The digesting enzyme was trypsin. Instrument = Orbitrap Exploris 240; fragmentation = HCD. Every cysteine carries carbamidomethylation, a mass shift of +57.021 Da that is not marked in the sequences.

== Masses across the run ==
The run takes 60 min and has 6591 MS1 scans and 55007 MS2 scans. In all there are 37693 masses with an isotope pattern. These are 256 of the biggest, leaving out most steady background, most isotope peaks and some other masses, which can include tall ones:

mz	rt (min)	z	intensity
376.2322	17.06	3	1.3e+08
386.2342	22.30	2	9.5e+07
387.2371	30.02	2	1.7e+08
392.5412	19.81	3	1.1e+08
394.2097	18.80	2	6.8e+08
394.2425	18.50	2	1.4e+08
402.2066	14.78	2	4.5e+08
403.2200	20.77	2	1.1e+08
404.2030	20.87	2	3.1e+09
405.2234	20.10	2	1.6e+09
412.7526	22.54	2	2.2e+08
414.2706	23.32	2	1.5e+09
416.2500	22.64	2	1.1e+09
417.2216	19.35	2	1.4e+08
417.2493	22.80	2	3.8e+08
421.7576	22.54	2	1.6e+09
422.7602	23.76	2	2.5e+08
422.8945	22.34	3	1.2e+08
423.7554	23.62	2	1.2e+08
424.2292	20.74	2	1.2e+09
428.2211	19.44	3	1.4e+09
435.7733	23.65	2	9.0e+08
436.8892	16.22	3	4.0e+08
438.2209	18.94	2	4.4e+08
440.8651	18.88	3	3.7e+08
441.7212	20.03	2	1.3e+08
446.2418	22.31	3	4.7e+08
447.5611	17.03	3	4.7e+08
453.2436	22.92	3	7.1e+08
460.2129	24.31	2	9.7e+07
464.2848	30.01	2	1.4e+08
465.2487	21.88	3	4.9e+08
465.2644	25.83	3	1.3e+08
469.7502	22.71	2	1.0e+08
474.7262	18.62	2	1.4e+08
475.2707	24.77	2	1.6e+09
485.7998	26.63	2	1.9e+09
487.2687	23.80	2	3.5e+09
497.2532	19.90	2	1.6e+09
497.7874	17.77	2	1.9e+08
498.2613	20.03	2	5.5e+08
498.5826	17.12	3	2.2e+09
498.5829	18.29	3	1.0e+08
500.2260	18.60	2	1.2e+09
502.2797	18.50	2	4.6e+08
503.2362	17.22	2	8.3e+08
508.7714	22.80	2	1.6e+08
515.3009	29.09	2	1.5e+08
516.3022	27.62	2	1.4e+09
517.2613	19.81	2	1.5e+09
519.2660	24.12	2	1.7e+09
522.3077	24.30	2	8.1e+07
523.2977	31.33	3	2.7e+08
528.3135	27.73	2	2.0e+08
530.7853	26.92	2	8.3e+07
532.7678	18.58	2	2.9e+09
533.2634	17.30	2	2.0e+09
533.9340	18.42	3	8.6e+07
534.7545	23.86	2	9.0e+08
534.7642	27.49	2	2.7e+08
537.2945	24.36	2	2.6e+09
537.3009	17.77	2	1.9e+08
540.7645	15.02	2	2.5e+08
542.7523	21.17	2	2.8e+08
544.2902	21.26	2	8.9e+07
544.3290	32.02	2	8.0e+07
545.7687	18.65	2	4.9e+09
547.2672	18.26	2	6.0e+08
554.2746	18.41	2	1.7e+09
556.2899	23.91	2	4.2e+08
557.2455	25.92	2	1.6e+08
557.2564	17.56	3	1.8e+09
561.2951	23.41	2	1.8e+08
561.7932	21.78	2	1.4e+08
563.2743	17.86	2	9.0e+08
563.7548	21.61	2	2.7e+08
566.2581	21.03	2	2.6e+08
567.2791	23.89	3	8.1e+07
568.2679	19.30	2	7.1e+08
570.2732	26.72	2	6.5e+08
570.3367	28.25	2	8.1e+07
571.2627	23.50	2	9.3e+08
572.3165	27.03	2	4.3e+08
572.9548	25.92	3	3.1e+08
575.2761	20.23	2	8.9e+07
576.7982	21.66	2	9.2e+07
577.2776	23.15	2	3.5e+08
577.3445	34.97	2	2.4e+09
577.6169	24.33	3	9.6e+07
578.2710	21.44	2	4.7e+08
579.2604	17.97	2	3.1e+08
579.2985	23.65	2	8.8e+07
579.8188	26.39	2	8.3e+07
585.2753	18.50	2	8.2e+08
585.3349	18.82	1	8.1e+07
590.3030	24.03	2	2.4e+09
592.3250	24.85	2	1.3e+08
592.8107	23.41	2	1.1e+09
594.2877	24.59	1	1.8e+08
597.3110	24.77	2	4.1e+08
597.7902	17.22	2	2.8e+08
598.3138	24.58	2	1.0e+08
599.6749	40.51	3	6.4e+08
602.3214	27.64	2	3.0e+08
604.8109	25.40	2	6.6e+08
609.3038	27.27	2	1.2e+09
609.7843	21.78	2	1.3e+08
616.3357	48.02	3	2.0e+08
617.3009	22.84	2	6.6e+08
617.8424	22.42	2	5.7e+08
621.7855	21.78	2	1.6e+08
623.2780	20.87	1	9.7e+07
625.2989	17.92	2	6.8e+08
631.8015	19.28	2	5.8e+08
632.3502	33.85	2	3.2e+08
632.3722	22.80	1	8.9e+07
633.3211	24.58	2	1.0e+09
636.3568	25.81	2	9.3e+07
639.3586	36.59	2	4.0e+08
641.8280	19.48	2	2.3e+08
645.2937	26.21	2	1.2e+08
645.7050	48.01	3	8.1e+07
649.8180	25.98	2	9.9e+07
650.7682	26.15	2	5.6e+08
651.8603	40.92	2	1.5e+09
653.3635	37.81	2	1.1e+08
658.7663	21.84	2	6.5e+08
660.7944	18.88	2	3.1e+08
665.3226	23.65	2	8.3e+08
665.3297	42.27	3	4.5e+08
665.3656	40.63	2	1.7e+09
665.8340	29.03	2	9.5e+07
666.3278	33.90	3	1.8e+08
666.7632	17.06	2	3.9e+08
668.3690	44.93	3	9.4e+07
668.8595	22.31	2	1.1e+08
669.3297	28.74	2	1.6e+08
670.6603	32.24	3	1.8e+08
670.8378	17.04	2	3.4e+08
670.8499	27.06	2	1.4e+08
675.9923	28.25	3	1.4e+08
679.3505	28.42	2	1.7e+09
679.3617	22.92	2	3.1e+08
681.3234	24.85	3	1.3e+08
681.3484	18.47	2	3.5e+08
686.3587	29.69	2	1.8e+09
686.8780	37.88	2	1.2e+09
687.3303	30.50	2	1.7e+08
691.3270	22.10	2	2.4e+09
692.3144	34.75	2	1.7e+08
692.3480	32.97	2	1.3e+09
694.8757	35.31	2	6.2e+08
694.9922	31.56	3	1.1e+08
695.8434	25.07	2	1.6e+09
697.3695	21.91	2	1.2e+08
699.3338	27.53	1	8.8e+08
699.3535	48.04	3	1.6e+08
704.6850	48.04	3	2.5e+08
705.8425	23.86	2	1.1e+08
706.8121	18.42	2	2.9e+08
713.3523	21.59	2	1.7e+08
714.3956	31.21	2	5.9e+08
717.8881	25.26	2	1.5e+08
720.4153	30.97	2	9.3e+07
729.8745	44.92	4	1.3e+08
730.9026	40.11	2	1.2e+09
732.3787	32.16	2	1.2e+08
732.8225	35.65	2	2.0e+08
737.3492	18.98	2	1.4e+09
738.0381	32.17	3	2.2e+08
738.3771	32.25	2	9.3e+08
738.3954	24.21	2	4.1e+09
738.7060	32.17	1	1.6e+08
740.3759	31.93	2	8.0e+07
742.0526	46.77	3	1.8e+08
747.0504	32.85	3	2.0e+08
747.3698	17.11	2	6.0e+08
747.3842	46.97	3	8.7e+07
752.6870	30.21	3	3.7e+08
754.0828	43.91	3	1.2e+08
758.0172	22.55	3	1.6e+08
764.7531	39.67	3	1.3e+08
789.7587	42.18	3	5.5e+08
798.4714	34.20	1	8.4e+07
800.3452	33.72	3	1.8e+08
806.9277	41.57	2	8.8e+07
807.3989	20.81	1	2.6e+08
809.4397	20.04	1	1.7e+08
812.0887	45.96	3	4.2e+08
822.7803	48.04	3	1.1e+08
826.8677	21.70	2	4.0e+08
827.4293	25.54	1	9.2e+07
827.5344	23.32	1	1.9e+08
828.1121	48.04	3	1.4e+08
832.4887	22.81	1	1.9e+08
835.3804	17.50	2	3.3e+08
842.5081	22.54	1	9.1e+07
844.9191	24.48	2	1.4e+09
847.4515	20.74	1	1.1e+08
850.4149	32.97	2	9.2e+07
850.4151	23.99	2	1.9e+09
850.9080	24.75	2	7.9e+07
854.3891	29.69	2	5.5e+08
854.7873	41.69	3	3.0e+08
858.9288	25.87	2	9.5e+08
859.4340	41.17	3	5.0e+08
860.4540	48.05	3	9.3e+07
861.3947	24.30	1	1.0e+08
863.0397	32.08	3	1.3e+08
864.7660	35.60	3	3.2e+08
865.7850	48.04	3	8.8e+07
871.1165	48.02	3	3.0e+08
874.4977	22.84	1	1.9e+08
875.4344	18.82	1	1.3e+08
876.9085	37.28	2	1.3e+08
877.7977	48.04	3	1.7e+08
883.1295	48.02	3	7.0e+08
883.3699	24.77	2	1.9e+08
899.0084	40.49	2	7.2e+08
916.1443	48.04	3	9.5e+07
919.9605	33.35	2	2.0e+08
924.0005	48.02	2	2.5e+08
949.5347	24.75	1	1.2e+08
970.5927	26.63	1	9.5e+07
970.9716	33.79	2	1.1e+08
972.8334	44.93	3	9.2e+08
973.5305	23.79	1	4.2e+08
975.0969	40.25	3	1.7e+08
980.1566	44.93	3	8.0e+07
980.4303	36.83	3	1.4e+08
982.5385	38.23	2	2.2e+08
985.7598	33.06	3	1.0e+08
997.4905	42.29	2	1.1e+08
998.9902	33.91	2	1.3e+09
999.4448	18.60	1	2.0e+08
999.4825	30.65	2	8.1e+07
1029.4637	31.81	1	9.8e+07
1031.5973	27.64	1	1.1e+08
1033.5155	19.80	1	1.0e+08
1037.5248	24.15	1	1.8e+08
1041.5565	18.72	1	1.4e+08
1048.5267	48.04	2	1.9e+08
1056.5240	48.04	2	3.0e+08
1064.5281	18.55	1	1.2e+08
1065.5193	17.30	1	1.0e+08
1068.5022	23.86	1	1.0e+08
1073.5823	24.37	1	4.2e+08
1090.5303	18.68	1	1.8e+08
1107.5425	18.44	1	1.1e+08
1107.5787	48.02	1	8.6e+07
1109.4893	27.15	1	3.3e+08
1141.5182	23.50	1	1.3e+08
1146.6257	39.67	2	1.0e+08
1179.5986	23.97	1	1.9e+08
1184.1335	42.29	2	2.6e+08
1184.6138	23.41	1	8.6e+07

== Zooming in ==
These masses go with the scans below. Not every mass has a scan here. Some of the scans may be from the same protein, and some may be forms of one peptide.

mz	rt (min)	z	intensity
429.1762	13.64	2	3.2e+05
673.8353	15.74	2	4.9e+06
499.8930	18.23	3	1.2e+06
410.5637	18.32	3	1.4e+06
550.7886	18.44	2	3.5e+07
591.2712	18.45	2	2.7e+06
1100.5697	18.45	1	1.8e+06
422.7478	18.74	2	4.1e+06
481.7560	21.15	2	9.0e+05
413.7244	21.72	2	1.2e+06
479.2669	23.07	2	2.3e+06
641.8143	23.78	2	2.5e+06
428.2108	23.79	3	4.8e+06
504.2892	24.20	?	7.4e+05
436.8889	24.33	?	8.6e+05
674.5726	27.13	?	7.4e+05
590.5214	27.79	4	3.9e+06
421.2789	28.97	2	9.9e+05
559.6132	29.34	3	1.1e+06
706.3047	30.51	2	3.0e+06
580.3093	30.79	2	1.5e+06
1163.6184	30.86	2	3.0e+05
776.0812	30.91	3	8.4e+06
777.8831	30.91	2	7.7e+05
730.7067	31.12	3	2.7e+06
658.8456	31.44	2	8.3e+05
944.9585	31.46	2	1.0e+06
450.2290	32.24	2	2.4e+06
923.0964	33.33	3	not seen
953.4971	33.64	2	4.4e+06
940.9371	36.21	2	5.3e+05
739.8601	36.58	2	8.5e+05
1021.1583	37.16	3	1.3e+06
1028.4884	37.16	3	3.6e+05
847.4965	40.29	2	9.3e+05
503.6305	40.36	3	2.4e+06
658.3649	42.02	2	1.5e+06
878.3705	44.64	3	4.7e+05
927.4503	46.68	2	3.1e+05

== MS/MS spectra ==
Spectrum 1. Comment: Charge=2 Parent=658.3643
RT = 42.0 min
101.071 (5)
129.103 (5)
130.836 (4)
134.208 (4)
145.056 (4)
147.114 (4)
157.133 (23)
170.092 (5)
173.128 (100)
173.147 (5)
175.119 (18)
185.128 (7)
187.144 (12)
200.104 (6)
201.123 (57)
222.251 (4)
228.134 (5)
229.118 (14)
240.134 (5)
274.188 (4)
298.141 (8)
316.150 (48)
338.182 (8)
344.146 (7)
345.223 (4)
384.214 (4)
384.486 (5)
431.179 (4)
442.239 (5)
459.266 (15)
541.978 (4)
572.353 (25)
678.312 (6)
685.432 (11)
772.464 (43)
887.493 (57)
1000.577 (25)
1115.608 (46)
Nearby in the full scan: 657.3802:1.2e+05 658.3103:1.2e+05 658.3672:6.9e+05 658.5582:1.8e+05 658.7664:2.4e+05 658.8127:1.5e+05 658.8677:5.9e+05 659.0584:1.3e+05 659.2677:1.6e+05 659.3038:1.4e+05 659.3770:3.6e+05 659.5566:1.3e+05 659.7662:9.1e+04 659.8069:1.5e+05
Annotated peaks:
mz,ion
101.071,immonium Q
129.103,y1-H2O
147.114,y1
173.128,a2
201.123,b2
229.118,int ID
298.141,b3-H2O
316.150,b3
344.146,int DVE
772.464,y6
1000.577,y8
1115.608,y9
First choice: SIDVELRQIDK - 50%

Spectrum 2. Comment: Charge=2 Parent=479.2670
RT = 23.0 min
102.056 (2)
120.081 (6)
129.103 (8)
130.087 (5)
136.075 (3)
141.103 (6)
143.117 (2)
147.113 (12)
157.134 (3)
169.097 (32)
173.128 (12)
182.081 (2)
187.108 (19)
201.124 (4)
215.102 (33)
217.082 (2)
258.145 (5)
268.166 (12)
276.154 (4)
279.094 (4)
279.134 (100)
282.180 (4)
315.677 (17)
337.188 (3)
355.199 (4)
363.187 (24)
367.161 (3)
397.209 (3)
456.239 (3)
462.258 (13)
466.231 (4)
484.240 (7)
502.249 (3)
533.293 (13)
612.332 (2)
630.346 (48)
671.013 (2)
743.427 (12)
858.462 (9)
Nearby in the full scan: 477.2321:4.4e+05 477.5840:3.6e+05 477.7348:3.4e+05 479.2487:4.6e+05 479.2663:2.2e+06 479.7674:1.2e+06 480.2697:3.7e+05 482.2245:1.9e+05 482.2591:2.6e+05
Annotated peaks:
mz,ion
102.056,immonium E
129.103,y1-H2O
130.087,y1-NH3
141.103,int PA-CO
147.113,y1
169.097,int PA
187.108,a2
215.102,b2
217.082,int SE
258.145,y2-H2O
268.166,int PAV
276.154,y2
282.180,int LPA
315.677,y6++
355.199,int PAVS
363.187,y3
397.209,int DLPA
462.258,y4
484.240,int PAVSE
533.293,y5
612.332,y6-H2O
630.346,y6
743.427,y7
858.462,y8
First choice: VDLPAVSEK - 99%

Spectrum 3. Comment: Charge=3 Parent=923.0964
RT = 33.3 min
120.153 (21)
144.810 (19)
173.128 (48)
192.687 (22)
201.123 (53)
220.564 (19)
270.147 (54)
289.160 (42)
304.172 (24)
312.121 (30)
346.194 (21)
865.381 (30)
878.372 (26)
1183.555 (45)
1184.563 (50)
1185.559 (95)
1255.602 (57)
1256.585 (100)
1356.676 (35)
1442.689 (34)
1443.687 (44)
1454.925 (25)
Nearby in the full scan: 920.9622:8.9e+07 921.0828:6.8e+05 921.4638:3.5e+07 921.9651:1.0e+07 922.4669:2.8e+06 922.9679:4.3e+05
Annotated peaks:
mz,ion
173.128,a2
201.123,b2
1183.555,b11
1184.563,b11 iso1
First choice: TVLSHQ(deam)GAVCEFCQPRESELYQK - 20%; else TVLSHQGAVCEFCQPRESELYQ(deam)K - 15%; else TVLSHQGAVCEFCQ(deam)PRESELYQK - 10%; else TVLSHQGAVCEFCQPRESELYQK as its M+1 isotope - 5%
Either deamidation, or the instrument picked a heavier isotope.

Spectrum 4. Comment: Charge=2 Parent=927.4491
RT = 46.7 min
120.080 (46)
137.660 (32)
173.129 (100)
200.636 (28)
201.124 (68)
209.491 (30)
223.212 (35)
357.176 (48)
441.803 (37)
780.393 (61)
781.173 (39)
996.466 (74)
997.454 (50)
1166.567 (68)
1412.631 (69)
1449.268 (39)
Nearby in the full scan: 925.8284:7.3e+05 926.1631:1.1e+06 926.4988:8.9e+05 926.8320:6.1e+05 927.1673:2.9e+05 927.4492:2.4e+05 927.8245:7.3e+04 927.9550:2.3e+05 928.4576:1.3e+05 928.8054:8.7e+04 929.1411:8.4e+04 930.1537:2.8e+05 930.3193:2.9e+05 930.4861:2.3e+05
Annotated peaks:
mz,ion
120.080,immonium F
173.129,a2
201.124,b2
357.176,int LQD
780.393,y6
996.466,y8
1166.567,y10
1412.631,y12
First choice: SILQDMGITDIFDETR - 90%

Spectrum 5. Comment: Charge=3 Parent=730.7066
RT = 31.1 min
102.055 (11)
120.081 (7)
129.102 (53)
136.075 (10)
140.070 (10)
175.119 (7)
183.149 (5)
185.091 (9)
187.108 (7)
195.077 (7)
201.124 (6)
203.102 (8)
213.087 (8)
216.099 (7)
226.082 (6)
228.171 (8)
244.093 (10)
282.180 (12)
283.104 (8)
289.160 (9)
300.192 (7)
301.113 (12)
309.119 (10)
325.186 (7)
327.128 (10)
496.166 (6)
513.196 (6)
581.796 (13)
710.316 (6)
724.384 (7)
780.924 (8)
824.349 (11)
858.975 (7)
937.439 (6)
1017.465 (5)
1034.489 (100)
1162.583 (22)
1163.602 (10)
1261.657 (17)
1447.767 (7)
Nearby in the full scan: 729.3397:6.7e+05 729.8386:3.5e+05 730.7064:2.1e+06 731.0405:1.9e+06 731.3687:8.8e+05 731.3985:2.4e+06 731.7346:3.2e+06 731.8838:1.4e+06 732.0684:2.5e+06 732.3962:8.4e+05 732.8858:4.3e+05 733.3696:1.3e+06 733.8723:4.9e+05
Annotated peaks:
mz,ion
102.055,a1
136.075,immonium Y
175.119,y1
187.108,int SV
201.124,int LS
203.102,a2
213.087,b2-H2O
216.099,int TN
226.082,int NE-H2O
228.171,int VK
244.093,int NE
282.180,int VLS-H2O
283.104,int NEG-H2O
289.160,y2
300.192,int VLS
301.113,int NEG
325.186,int PLN
327.128,b3-H2O
513.196,b5-H2O
581.796,y9++
710.316,y5
724.384,y12++
780.924,y13++
824.349,y6
858.975,y15++
937.439,y7
1017.465,y8-NH3
1034.489,y8
1162.583,y9
1261.657,y10
1447.767,y12
First choice: ETNEGVLSVVKPLNYEENR - 99%

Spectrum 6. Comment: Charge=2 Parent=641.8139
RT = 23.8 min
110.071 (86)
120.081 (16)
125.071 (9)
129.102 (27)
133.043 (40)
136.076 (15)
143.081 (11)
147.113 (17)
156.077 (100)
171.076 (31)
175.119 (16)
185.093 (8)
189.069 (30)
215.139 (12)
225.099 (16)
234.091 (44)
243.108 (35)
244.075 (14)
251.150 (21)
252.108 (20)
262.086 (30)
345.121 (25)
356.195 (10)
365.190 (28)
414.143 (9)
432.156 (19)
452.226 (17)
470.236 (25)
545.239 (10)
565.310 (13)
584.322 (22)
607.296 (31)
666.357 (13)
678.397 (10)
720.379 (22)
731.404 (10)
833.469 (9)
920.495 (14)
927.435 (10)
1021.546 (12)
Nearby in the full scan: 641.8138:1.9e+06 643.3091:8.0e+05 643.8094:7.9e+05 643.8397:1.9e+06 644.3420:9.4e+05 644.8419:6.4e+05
Annotated peaks:
mz,ion
110.071,immonium H
133.043,a1
156.077,y1
225.099,y2-H2O
234.091,a2
243.108,y2
244.075,b2-H2O
251.150,int LH
252.108,int HN
262.086,b2
345.121,b3-H2O
356.195,y3
365.190,int LHN
432.156,b4-H2O
452.226,y4-H2O
470.236,y4
545.239,b5-H2O
607.296,y5
720.379,y6
833.469,y7
920.495,y8
927.435,b8
1021.546,y9
First choice: CTTSILHNLSH - 99%

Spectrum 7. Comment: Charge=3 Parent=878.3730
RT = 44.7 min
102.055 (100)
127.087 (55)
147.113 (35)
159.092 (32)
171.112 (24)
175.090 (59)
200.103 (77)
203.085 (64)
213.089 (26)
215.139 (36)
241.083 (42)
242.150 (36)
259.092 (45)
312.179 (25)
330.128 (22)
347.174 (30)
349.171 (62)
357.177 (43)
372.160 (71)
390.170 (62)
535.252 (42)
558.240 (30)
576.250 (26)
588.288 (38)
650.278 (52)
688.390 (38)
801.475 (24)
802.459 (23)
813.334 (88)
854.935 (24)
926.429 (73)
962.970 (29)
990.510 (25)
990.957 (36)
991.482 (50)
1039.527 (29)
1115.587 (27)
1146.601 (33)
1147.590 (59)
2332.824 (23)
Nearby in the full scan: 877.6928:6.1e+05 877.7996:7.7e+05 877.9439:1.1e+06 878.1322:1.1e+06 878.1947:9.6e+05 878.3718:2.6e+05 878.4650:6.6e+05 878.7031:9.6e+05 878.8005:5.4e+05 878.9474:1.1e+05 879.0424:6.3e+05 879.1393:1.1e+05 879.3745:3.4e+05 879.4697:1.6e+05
Annotated peaks:
mz,ion
102.055,a1
147.113,y1
159.092,immonium W
175.090,y3++
215.139,a2
241.083,int EE-H2O
259.092,int EE
349.171,y3
372.160,b3-H2O
390.170,b3
535.252,y4
558.240,b4-H2O
576.250,b4
650.278,y5
926.429,y7
First choice: EIM(ox)WINDCEEEELLYDWSDK - 90%

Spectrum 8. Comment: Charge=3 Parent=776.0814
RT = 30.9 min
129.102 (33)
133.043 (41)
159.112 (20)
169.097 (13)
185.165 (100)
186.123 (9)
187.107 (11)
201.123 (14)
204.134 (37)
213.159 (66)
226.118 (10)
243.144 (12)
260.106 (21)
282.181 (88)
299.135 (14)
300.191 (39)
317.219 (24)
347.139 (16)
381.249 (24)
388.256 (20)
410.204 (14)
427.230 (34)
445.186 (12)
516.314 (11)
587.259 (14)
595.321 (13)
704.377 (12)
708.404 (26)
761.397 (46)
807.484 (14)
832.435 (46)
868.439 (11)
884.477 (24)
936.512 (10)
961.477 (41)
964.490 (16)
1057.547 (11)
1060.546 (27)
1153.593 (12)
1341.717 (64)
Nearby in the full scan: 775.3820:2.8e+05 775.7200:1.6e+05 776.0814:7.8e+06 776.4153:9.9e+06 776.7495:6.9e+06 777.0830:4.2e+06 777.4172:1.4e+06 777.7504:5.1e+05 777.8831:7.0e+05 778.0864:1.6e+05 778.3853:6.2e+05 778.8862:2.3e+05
Annotated peaks:
mz,ion
129.102,y1-H2O
133.043,immonium C(cam)
159.112,y3++
169.097,int PA
185.165,a2
186.123,y2-H2O
187.107,y2-NH3
201.123,int LS
204.134,y2
213.159,b2
243.144,int NK
260.106,int VC
282.181,b3-H2O
299.135,int PSN
300.191,b3
317.219,y3
347.139,int SVC
381.249,b4-H2O
388.256,y4
427.230,int PSNK
516.314,y5
595.321,int PSNKPA
704.377,y7
761.397,y8
832.435,y9
884.477,y18++
961.477,y10
964.490,y19++
1057.547,y21++
1060.546,y11
1153.593,b11
1341.717,y14
First choice: VLSVCPSNKPAIVEAGGMQALGK - 99%

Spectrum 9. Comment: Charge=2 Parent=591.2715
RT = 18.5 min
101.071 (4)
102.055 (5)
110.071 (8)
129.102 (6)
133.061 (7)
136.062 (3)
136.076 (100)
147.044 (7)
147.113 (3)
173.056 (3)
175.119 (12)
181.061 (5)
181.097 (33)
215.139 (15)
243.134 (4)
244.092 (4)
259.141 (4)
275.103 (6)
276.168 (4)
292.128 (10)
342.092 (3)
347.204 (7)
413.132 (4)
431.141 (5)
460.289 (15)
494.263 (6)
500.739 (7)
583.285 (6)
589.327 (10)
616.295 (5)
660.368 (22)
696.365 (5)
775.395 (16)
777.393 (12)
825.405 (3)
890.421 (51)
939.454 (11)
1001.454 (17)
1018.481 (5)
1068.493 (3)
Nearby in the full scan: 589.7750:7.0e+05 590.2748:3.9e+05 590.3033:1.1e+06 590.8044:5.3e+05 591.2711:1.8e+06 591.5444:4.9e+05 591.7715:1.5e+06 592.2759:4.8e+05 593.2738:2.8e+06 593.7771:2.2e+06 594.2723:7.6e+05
Annotated peaks:
mz,ion
101.071,immonium Q
102.055,immonium E
136.076,immonium Y
175.119,y1
215.139,int EL-CO
243.134,int EL
244.092,int QD
259.141,y2-NH3
275.103,b2-NH3
276.168,y2
292.128,b2
347.204,y3
431.141,int DDAE
460.289,y4
500.739,y9-H2O++
589.327,y5
660.368,y6
775.395,y7
890.421,y8
1001.454,y9-NH3
1018.481,y9
First choice: YQDDAELATR - 99%

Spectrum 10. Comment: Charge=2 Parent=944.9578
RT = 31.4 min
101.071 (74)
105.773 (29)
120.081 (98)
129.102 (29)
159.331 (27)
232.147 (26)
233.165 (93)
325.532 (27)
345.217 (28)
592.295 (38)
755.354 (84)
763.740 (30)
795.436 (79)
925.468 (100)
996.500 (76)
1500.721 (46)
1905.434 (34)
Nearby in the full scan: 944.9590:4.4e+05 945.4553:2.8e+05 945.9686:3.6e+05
Annotated peaks:
mz,ion
101.071,immonium Q
120.081,immonium F
129.102,y1-H2O
233.165,a2
592.295,y5
755.354,y6
925.468,y8
996.500,y9
1500.721,y14
First choice: FLQGSSCIAGIYNETTK - 90%

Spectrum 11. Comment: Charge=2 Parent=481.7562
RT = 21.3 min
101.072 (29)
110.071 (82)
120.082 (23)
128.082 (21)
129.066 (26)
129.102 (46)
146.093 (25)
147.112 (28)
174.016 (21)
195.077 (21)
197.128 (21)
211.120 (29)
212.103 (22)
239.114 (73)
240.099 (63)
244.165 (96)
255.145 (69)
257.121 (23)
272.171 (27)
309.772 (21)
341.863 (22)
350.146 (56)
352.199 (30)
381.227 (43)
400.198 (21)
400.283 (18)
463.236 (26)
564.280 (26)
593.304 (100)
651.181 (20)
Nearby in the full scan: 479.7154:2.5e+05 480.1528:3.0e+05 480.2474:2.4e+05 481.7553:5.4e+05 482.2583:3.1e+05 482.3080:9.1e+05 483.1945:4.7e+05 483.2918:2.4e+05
Annotated peaks:
mz,ion
101.072,a1
110.071,immonium H
129.102,y1-H2O
147.112,y1
239.114,b2-H2O
240.099,b2-NH3
244.165,y2
257.121,b2
350.146,int PDH
352.199,b3-H2O
381.227,y3
564.280,b5-H2O
593.304,y5
First choice: QQIPDHPK - 99%

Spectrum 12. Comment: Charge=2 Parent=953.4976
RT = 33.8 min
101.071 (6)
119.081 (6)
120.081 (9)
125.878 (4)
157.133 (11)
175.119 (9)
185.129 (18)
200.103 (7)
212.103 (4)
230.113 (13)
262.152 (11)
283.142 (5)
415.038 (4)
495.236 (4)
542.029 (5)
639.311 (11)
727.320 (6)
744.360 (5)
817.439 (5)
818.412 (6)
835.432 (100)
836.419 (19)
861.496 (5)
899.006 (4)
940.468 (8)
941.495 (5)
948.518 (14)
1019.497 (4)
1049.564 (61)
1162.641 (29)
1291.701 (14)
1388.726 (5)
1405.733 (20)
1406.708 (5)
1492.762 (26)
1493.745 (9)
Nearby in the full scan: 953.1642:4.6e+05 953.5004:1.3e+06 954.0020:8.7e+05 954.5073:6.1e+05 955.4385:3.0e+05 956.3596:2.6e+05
Annotated peaks:
mz,ion
101.071,immonium Q
120.081,immonium F
157.133,a2
175.119,y1
185.129,b2
212.103,int TQ-H2O
230.113,int TQ
262.152,y2
639.311,y5
727.320,b7-NH3
744.360,b7
818.412,y7-NH3
835.432,y7
940.468,b9-H2O
948.518,y8
1049.564,y9
1162.641,y10
1291.701,y11
1405.733,y12
1492.762,y13
First choice: LATQSNEITIPVTFESR - 99%

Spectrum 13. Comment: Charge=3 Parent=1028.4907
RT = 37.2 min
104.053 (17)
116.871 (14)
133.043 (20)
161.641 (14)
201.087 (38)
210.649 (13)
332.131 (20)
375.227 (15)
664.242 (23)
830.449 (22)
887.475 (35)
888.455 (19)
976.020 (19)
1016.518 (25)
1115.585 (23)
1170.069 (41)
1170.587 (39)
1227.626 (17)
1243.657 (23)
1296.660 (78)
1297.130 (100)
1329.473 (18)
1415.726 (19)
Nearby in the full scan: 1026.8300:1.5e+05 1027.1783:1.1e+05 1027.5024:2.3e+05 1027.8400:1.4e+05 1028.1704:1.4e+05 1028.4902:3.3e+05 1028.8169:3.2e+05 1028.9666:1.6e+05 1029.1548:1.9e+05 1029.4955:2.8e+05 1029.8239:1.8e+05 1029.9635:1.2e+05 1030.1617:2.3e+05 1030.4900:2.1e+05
Annotated peaks:
mz,ion
104.053,immonium M
133.043,immonium C(cam)
201.087,b2
332.131,b3
830.449,y7
887.475,y8
1016.518,y9
1115.585,y10
1170.069,y22++
1243.657,y11
1296.660,y25++
1329.473,b13
1415.726,y13
First choice: EAMCPGVSGEDSSLLLATQVEGQATNLQR with a sodium ion in place of a proton (+21.982 Da); the site is not settled - 40%

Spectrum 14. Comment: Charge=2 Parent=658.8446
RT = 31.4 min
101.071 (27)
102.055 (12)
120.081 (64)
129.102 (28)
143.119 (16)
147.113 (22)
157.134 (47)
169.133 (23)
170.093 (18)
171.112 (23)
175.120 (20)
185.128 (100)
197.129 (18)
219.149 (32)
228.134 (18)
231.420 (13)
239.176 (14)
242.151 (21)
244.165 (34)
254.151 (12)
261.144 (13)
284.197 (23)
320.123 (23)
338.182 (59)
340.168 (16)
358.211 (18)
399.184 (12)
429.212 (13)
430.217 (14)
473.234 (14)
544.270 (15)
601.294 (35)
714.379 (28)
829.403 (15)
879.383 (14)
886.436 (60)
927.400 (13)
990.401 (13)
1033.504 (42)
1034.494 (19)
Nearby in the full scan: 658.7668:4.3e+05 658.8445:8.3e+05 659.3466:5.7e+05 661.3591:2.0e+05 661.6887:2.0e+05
Annotated peaks:
mz,ion
120.081,immonium F
129.102,y1-H2O
143.119,int AV-CO
147.113,y1
157.134,a2
171.112,int AV
185.128,b2
242.151,int LGA
244.165,y2
284.197,b3
320.123,int FGD
358.211,y3
473.234,y4
544.270,y5
601.294,y6
714.379,y7
829.403,y8
886.436,y9
1033.504,y10
First choice: LAVFGDLGADNPK - 99%

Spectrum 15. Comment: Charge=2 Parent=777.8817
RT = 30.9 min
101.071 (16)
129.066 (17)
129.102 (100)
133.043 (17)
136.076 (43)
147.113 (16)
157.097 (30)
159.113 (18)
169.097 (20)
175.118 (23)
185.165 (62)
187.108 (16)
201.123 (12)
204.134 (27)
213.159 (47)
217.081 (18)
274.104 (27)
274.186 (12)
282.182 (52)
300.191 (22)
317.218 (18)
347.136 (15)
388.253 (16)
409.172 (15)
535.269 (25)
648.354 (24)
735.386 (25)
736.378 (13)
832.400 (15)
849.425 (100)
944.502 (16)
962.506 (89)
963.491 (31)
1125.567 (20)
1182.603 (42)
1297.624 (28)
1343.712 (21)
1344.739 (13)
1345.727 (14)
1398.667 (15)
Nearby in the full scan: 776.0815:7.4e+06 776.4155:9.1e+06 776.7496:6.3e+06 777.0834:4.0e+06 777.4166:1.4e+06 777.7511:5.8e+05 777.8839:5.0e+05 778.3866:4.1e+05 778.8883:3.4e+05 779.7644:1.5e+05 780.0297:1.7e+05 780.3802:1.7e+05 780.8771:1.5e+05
Annotated peaks:
mz,ion
129.102,a2
133.043,immonium C(cam)
136.076,immonium Y
157.097,b2
175.118,y1
201.123,int VT
217.081,int TD
274.104,int TDG
274.186,y2
535.269,y4
648.354,y5
735.386,y6
832.400,y7-NH3
849.425,y7
944.502,y8-H2O
962.506,y8
1125.567,y9
1182.603,y10
1297.624,y11
1398.667,y12
First choice: GVTDGYLNSLCTVR - 99%

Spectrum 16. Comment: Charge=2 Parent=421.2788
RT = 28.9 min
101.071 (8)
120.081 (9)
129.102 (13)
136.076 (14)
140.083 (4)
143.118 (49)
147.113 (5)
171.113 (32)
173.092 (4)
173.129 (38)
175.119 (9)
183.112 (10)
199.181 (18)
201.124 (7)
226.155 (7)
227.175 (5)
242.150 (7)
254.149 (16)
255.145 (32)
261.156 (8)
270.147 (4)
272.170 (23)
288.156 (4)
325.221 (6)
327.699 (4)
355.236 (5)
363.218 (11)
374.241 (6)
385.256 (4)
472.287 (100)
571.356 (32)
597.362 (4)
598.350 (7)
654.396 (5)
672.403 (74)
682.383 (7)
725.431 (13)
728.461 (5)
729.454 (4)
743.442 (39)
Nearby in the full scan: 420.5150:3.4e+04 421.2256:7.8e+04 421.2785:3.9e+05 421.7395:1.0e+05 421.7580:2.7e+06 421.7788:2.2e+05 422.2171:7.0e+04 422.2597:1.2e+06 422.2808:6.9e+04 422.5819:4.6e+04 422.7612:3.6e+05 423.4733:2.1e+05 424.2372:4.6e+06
Annotated peaks:
mz,ion
101.071,immonium Q
129.102,y1-H2O
147.113,y1
199.181,a2
227.175,b2
261.156,y2
355.236,b3
374.241,y3
598.350,y5-NH3
728.461,y6
First choice: LLQLLNK - 80%
Another precursor seems to contribute: VATVSLPR (2+), giving b2 171.113, y1 175.119, y2 272.170, y3 385.256, y4 472.287, y5 571.356, y6 672.403, y7 743.442

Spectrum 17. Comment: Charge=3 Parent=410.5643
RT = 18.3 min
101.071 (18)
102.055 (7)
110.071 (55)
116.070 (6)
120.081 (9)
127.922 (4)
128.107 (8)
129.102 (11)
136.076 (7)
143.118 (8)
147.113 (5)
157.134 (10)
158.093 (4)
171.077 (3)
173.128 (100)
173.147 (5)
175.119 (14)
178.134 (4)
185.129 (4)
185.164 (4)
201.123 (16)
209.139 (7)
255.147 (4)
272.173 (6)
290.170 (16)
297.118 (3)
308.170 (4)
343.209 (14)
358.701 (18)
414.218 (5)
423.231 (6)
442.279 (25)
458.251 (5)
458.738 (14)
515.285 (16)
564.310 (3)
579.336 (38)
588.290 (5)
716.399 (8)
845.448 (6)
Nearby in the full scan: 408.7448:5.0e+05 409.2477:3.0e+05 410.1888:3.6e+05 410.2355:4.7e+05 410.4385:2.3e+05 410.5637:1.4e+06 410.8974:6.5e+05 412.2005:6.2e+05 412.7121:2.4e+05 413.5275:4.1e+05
Annotated peaks:
mz,ion
110.071,immonium H
157.134,int IA-CO
158.093,y1-NH3
173.128,a2
175.119,y1
185.129,int IA
201.123,b2
255.147,y2-NH3
272.173,y2
290.170,y5++
308.170,int HVA
343.209,y3
358.701,y6++
442.279,y4
458.738,y8++
515.285,y9++
579.336,y5
716.399,y6
845.448,y7
First choice: TVIAQ(deam)HHVAPR - 99%

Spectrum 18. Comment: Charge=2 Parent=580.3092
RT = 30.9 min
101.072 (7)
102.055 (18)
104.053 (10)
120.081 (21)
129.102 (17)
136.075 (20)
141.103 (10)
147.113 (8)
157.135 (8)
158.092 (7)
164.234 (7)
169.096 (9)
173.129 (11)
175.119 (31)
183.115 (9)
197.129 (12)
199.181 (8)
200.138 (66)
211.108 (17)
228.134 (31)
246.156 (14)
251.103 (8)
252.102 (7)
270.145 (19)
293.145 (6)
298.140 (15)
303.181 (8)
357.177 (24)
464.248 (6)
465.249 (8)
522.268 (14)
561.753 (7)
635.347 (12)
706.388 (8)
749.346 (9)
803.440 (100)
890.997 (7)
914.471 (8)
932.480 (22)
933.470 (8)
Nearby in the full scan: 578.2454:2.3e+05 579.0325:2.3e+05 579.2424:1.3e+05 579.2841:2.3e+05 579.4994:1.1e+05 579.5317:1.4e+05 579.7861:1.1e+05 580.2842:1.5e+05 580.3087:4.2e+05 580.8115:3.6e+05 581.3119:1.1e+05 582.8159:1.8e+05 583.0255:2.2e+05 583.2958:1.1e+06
Annotated peaks:
mz,ion
102.055,immonium E
120.081,immonium F
141.103,int PA-CO
158.092,y1-NH3
169.096,int PA
175.119,y1
200.138,a2
211.108,b2-NH3
228.134,b2
246.156,y2
298.140,int EPA
357.177,b3
522.268,y4
635.347,y5
706.388,y6
803.440,y7
932.480,y8
First choice: NLEPAIFEAR - 99%

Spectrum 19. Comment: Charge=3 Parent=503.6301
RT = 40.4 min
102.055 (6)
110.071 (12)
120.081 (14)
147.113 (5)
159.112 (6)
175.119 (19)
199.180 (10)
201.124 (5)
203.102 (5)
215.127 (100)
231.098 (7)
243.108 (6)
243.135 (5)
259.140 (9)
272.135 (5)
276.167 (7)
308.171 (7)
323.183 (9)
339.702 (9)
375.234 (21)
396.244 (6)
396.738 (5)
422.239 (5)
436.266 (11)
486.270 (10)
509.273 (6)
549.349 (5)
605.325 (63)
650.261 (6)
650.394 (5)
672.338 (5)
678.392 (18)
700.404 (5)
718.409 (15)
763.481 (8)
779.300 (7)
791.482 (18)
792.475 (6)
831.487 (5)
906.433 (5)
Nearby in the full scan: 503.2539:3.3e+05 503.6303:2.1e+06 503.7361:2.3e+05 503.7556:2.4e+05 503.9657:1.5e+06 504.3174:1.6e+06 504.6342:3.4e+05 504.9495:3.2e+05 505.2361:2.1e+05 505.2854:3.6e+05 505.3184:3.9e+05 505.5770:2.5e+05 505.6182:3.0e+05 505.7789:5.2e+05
Annotated peaks:
mz,ion
102.055,immonium E
110.071,immonium H
175.119,y1
201.124,int VT
203.102,int TE-CO
231.098,int TE
243.135,int LE
259.140,y2-NH3
276.167,y2
308.171,int GHI
323.183,b3
339.702,b6++
375.234,y3
396.244,b7++
436.266,b4
486.270,y4-H2O
549.349,b5
605.325,y5
650.394,a6
678.392,b6
700.404,y6-H2O
718.409,y6
763.481,a7
791.482,b7
831.487,y7
First choice: KGHILELLTEVTR - 99%

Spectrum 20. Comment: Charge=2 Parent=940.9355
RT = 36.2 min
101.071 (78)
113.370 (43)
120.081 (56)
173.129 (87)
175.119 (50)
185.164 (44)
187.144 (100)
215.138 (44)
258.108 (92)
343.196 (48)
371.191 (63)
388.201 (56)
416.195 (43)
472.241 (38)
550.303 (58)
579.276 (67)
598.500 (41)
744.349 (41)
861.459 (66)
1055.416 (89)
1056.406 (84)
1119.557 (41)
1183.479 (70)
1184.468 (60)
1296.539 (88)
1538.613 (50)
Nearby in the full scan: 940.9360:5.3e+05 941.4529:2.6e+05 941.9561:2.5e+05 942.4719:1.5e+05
Annotated peaks:
mz,ion
101.071,immonium Q
175.119,y1
187.144,a2
215.138,b2
343.196,b3
371.191,int IQE
472.241,b4
579.276,y4
1055.416,y8
1183.479,y9
1296.539,y10
First choice: TIQELLQNCSDCLMR - 99%

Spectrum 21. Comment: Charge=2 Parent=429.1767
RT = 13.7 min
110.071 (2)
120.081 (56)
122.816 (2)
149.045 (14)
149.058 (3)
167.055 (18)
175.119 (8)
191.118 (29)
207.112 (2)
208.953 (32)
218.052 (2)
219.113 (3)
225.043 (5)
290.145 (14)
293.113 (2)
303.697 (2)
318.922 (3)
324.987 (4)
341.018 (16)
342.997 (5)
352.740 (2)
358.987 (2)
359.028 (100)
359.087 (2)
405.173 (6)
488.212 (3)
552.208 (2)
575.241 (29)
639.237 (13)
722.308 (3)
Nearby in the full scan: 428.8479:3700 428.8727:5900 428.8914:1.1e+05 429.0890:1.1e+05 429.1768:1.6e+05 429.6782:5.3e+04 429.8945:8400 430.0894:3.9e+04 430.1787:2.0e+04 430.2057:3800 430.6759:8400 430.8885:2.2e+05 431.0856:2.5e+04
Annotated peaks:
mz,ion
120.081,immonium F
175.119,y1
191.118,a2
219.113,b2
290.145,y2
405.173,y3
488.212,y4-CH4SO
552.208,y4
575.241,y5-CH4SO
639.237,y5
722.308,y6-CH4SO
First choice: AFSM(ox)DDR - 99%

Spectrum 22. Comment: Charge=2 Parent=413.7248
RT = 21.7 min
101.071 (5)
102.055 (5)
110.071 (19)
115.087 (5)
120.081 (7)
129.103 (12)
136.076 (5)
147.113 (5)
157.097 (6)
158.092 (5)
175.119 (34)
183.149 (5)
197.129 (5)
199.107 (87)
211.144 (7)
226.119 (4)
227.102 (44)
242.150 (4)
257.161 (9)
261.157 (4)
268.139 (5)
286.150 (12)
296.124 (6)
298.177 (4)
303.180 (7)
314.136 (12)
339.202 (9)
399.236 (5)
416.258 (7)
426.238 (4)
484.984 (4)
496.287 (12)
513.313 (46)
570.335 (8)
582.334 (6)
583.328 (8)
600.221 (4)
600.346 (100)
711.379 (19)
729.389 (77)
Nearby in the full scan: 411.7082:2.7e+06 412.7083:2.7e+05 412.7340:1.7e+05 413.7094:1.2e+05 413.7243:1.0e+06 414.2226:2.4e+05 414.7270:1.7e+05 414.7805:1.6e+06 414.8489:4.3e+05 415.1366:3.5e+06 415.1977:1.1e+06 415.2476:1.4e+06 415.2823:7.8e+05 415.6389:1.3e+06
Annotated peaks:
mz,ion
101.071,immonium Q
102.055,immonium E
158.092,y1-NH3
175.119,y1
183.149,int PL-CO
199.107,a2
211.144,int PL
227.102,b2
242.150,int LQ
257.161,y4++
286.150,y2-NH3
296.124,b3-H2O
298.177,int SPL
303.180,y2
314.136,b3
339.202,int PLQ
399.236,y3-NH3
416.258,y3
426.238,int SPLQ
496.287,y4-NH3
513.313,y4
582.334,y5-H2O
583.328,y5-NH3
600.346,y5
711.379,y6-H2O
729.389,y6
First choice: PESPLQR - 99%

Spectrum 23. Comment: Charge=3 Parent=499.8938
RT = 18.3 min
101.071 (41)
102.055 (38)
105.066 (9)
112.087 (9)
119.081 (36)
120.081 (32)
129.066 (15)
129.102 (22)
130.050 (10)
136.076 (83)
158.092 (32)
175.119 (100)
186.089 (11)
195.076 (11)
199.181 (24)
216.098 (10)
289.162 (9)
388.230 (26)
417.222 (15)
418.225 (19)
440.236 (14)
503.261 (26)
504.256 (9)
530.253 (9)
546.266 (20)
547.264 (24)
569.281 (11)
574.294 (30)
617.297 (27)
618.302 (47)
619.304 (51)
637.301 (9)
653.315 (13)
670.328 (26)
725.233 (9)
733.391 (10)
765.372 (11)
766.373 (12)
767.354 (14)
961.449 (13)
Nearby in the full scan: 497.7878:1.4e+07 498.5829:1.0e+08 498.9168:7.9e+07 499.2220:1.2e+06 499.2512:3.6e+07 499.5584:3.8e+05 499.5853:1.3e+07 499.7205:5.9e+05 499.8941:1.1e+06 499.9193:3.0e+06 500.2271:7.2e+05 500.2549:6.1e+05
Annotated peaks:
mz,ion
101.071,immonium Q
102.055,immonium E
112.087,immonium R-NH3
120.081,immonium F
136.076,immonium Y
158.092,y1-NH3
175.119,y1
440.236,y3
569.281,y4
670.328,y5
961.449,y8
First choice: TQGSYGSFTEQHR - 85%

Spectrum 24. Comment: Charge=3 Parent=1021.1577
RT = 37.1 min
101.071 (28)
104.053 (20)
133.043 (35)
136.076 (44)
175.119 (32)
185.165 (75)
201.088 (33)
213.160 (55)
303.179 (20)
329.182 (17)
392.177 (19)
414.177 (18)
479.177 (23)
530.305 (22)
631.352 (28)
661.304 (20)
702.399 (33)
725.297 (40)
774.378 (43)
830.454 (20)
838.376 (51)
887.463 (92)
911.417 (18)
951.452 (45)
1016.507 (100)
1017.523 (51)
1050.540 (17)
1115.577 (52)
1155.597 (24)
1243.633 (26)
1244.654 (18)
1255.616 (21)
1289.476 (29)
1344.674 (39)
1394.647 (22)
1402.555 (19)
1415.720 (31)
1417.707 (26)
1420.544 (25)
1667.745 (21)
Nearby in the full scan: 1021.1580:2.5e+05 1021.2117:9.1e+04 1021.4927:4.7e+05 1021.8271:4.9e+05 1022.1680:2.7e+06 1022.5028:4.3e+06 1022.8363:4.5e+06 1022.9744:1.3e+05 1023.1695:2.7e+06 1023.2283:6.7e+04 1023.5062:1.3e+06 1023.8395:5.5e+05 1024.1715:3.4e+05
Annotated peaks:
mz,ion
101.071,immonium Q
104.053,immonium M
133.043,immonium C(cam)
175.119,y1
201.088,b2
303.179,y2
329.182,int TQV
414.177,int CPGV
530.305,y4
631.352,y5
702.399,y6
830.454,y7
887.463,y8
1016.507,y9
1115.577,y10
1243.633,y11
1289.476,b13-H2O
1344.674,y12
1402.555,b14-H2O
1415.720,y13
1420.544,b14
First choice: EAMCPGVSGEDSSLLLATQVEGQATNLQR - 99%

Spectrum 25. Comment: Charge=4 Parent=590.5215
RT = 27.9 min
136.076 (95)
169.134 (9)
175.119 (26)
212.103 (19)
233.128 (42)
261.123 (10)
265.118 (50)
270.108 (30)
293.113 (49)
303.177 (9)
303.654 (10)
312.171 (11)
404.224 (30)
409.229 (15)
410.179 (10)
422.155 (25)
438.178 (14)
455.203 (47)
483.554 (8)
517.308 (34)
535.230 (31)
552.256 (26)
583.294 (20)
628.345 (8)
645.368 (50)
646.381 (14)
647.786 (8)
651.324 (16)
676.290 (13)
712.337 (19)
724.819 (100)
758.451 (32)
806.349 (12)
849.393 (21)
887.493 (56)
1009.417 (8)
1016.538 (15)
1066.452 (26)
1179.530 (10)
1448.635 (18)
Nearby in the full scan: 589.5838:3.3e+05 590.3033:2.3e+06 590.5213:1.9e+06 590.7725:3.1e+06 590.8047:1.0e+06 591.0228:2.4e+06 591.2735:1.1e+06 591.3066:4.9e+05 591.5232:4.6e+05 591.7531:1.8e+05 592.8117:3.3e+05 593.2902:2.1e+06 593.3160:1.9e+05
Annotated peaks:
mz,ion
136.076,immonium Y
175.119,y1
212.103,int PN
233.128,int PY-CO
261.123,int PY
270.108,int PGD
409.229,y3
438.178,b4-NH3
455.203,b4
483.554,y13+++
535.230,b5-NH3
552.256,b5
583.294,y5
647.786,y11++
651.324,b6
676.290,y12++
712.337,y6
724.819,y13++
806.349,y14++
849.393,y7
1009.417,y8
1066.452,y9
1179.530,y10
1448.635,y13
First choice: WGPNPVPYPGDLGCHESSPHR - 99%

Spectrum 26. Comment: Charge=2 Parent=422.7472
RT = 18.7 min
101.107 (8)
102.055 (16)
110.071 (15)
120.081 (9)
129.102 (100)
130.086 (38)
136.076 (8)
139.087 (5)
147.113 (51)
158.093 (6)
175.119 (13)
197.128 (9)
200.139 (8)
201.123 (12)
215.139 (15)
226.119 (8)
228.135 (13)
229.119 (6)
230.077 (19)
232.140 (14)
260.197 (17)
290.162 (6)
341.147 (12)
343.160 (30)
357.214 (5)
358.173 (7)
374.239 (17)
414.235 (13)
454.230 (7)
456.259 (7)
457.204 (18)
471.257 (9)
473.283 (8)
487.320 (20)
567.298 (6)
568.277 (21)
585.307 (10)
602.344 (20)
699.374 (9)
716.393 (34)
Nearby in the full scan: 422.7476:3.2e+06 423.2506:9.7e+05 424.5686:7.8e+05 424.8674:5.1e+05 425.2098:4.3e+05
Annotated peaks:
mz,ion
101.107,a1
129.102,y1-H2O
130.086,y1-NH3
147.113,y1
200.139,int NL-CO
226.119,b2-NH3
228.135,int NL
230.077,int ND
260.197,y2
341.147,b3-NH3
343.160,int DNL
358.173,b3
414.235,precursor-NH3++
457.204,int NDNL
487.320,y4
567.298,b5-H2O
568.277,b5-NH3
585.307,b5
602.344,y5
699.374,y6-NH3
716.393,y6
First choice: KNDNLLK - 80%; else KNDLNLK - 15%
Two adjacent residues could be the other way round.

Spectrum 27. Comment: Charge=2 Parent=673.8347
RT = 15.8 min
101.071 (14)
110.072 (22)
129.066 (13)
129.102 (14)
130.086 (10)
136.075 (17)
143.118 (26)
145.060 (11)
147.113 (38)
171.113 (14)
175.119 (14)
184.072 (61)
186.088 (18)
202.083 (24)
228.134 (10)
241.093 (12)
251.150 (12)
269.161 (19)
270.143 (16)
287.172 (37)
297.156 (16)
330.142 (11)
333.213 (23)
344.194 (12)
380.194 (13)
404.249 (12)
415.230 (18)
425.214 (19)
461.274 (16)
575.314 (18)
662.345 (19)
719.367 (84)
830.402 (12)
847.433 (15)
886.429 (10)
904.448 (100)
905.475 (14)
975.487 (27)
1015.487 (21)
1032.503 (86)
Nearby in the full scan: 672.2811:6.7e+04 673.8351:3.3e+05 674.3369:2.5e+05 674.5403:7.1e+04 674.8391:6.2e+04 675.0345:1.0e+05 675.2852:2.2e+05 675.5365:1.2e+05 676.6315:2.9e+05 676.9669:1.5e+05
Annotated peaks:
mz,ion
101.071,immonium Q
129.066,int GA
129.102,y1-H2O
130.086,y1-NH3
143.118,int GL-CO
145.060,b2
147.113,y1
171.113,int GL
184.072,b3-H2O
186.088,int GQ
202.083,b3
228.134,int GLG
297.156,b4-H2O
330.142,int GQGS
333.213,y3
404.249,y4
425.214,b6-H2O
461.274,y5
575.314,y6
662.345,y7
719.367,y8
830.402,y9-NH3
847.433,y9
886.429,y10-H2O
904.448,y10
975.487,y11
1015.487,y12-NH3
1032.503,y12
First choice: GSGLGAGQGSNGASVK - 99%

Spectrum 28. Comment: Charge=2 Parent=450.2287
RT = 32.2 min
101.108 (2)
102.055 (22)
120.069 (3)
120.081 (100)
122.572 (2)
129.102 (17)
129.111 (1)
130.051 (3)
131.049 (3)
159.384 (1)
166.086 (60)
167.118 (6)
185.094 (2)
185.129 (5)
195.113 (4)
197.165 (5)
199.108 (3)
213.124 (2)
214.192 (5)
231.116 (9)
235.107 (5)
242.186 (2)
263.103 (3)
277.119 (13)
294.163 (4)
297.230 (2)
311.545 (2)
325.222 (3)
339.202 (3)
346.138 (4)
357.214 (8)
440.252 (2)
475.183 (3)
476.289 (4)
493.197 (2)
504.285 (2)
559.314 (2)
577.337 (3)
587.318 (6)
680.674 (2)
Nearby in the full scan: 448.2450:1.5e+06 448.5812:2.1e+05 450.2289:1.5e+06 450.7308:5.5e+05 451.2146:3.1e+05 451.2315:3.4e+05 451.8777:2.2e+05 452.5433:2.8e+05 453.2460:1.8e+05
Annotated peaks:
mz,ion
101.108,a1
102.055,immonium E
120.081,immonium F
166.086,y1
214.192,a2
235.107,int DF-CO
242.186,b2
263.103,int DF
277.119,y2-H2O
294.163,b5-H2O++
339.202,b3-H2O
357.214,b3
476.289,a4
493.197,int DFTE
504.285,b4
587.318,b5-H2O
First choice: KIDFTEF - 90%

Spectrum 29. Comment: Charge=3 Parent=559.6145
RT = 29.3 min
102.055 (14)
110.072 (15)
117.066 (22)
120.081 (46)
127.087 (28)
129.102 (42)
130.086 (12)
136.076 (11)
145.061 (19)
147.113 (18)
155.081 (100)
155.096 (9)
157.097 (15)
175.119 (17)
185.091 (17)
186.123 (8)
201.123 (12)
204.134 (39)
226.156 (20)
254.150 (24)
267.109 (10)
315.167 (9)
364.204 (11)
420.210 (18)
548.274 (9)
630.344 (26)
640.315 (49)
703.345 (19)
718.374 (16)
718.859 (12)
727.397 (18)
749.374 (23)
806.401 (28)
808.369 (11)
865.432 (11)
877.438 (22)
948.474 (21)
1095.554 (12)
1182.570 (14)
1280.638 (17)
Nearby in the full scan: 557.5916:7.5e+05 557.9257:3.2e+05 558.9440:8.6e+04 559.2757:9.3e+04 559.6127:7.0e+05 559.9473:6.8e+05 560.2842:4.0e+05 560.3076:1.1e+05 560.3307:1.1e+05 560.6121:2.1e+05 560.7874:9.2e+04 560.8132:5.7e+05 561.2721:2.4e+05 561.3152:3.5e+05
Annotated peaks: -
First choice: no peptide assigned

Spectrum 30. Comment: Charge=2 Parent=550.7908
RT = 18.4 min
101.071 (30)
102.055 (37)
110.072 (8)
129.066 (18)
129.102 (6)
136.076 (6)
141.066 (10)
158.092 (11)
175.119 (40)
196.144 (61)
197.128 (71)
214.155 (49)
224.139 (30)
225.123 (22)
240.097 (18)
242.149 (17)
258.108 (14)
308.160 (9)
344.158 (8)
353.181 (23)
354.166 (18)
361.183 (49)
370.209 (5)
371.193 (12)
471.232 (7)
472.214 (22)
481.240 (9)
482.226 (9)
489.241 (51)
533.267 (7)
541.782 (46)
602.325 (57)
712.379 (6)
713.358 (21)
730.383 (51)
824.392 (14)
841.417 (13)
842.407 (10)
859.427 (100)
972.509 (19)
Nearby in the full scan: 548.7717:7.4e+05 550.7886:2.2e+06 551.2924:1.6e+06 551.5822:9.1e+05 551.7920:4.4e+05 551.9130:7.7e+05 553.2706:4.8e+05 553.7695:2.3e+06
Annotated peaks:
mz,ion
101.071,a1
102.055,immonium E
158.092,y1-NH3
175.119,y1
214.155,a2
224.139,b2-H2O
225.123,b2-NH3
240.097,int EQ-H2O
242.149,b2
258.108,int EQ
344.158,y3-NH3
353.181,b3-H2O
354.166,b3-NH3
361.183,y3
370.209,int QLQ
371.193,b3
471.232,y4-H2O
472.214,y4-NH3
481.240,b4-H2O
482.226,b4-NH3
489.241,y4
541.782,precursor-H2O++
602.325,y5
712.379,y6-H2O
713.358,y6-NH3
730.383,y6
841.417,y7-H2O
842.407,y7-NH3
859.427,y7
972.509,y8
First choice: QLEQLQGER - 99%

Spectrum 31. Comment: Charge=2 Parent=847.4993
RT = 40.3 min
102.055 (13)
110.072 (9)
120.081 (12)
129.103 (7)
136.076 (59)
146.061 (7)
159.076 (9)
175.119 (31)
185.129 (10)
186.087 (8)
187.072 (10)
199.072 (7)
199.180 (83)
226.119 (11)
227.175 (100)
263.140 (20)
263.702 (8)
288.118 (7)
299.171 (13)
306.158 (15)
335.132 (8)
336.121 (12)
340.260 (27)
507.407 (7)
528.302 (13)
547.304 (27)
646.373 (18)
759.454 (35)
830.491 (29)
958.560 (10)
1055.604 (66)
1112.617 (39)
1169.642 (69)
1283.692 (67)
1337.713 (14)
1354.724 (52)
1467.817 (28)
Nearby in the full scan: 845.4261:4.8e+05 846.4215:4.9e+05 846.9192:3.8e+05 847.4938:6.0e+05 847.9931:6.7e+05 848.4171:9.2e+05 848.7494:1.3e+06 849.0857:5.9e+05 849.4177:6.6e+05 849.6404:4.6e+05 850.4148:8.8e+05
Annotated peaks:
mz,ion
175.119,y1
185.129,int LA
186.087,int AN
199.180,a2
226.119,int PQ
227.175,b2
299.171,int LAN
306.158,y2
340.260,b3
528.302,y9++
547.304,y4
646.373,y5
759.454,y6
830.491,y7
958.560,y8
1055.604,y9
1112.617,y10
1169.642,y11
1283.692,y12
1337.713,y13-NH3
1354.724,y13
1467.817,y14
First choice: IILANGGPQALVQIMR - 90%

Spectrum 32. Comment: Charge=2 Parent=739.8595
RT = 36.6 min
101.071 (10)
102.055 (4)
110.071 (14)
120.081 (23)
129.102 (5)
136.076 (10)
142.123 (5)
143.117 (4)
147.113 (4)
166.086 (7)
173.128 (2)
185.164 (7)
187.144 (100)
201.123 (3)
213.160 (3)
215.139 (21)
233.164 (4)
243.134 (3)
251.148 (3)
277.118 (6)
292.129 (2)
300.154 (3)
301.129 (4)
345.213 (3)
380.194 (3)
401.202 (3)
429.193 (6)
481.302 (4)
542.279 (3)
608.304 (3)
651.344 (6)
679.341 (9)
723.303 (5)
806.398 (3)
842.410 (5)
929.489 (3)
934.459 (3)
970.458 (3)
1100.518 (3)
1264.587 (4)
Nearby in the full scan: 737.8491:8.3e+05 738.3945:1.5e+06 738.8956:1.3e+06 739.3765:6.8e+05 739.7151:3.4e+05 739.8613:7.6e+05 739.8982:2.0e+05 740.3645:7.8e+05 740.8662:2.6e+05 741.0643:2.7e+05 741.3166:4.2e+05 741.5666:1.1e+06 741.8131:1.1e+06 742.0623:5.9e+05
Annotated peaks:
mz,ion
101.071,immonium Q
102.055,immonium E
110.071,immonium H
120.081,immonium F
136.076,immonium Y
166.086,y1
187.144,a2
215.139,b2
243.134,int LE
251.148,int LH
277.118,y2-H2O
292.129,int YQ
300.154,int IAD
301.129,int HY
380.194,int ELH
401.202,b4
723.303,y5
1264.587,y10
First choice: TIADLELHYQEF - 55%

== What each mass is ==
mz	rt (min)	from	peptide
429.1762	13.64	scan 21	AFSM(ox)DDR
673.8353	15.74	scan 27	GSGLGAGQGSNGASVK
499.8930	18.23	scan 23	TQGSYGSFTEQHR
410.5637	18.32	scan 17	TVIAQ(deam)HHVAPR
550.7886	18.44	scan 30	QLEQLQGER
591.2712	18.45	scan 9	YQDDAELATR
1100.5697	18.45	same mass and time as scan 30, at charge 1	QLEQLQGER
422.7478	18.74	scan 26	KNDNLLK (uncertain)
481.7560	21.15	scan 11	QQIPDHPK
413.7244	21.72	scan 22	PESPLQR
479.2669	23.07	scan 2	VDLPAVSEK
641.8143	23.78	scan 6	CTTSILHNLSH
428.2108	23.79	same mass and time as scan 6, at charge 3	CTTSILHNLSH
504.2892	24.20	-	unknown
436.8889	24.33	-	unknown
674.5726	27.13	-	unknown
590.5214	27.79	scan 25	WGPNPVPYPGDLGCHESSPHR
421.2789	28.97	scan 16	LLQLLNK (uncertain)
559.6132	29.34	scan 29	unknown
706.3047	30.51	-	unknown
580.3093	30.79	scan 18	NLEPAIFEAR
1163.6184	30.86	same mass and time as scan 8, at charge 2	VLSVCPSNKPAIVEAGGMQALGK
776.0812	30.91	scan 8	VLSVCPSNKPAIVEAGGMQALGK
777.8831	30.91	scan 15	GVTDGYLNSLCTVR
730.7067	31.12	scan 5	ETNEGVLSVVKPLNYEENR
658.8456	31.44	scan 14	LAVFGDLGADNPK
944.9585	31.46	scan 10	FLQGSSCIAGIYNETTK
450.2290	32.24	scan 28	KIDFTEF
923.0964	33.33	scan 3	TVLSHQ(deam)GAVCEFCQPRESELYQK (only a guess)
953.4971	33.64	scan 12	LATQSNEITIPVTFESR
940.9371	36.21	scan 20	TIQELLQNCSDCLMR
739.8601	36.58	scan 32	TIADLELHYQEF (uncertain)
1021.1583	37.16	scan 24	EAMCPGVSGEDSSLLLATQVEGQATNLQR
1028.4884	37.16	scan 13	EAMCPGVSGEDSSLLLATQVEGQATNLQR and a sodium ion in place of a proton (+21.982 Da), position not fixed by the fragments (only a guess)
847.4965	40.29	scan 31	IILANGGPQALVQIMR
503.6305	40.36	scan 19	KGHILELLTEVTR
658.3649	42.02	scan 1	SIDVELRQIDK (only a guess)
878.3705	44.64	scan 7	EIM(ox)WINDCEEEELLYDWSDK
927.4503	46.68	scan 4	SILQDMGITDIFDETR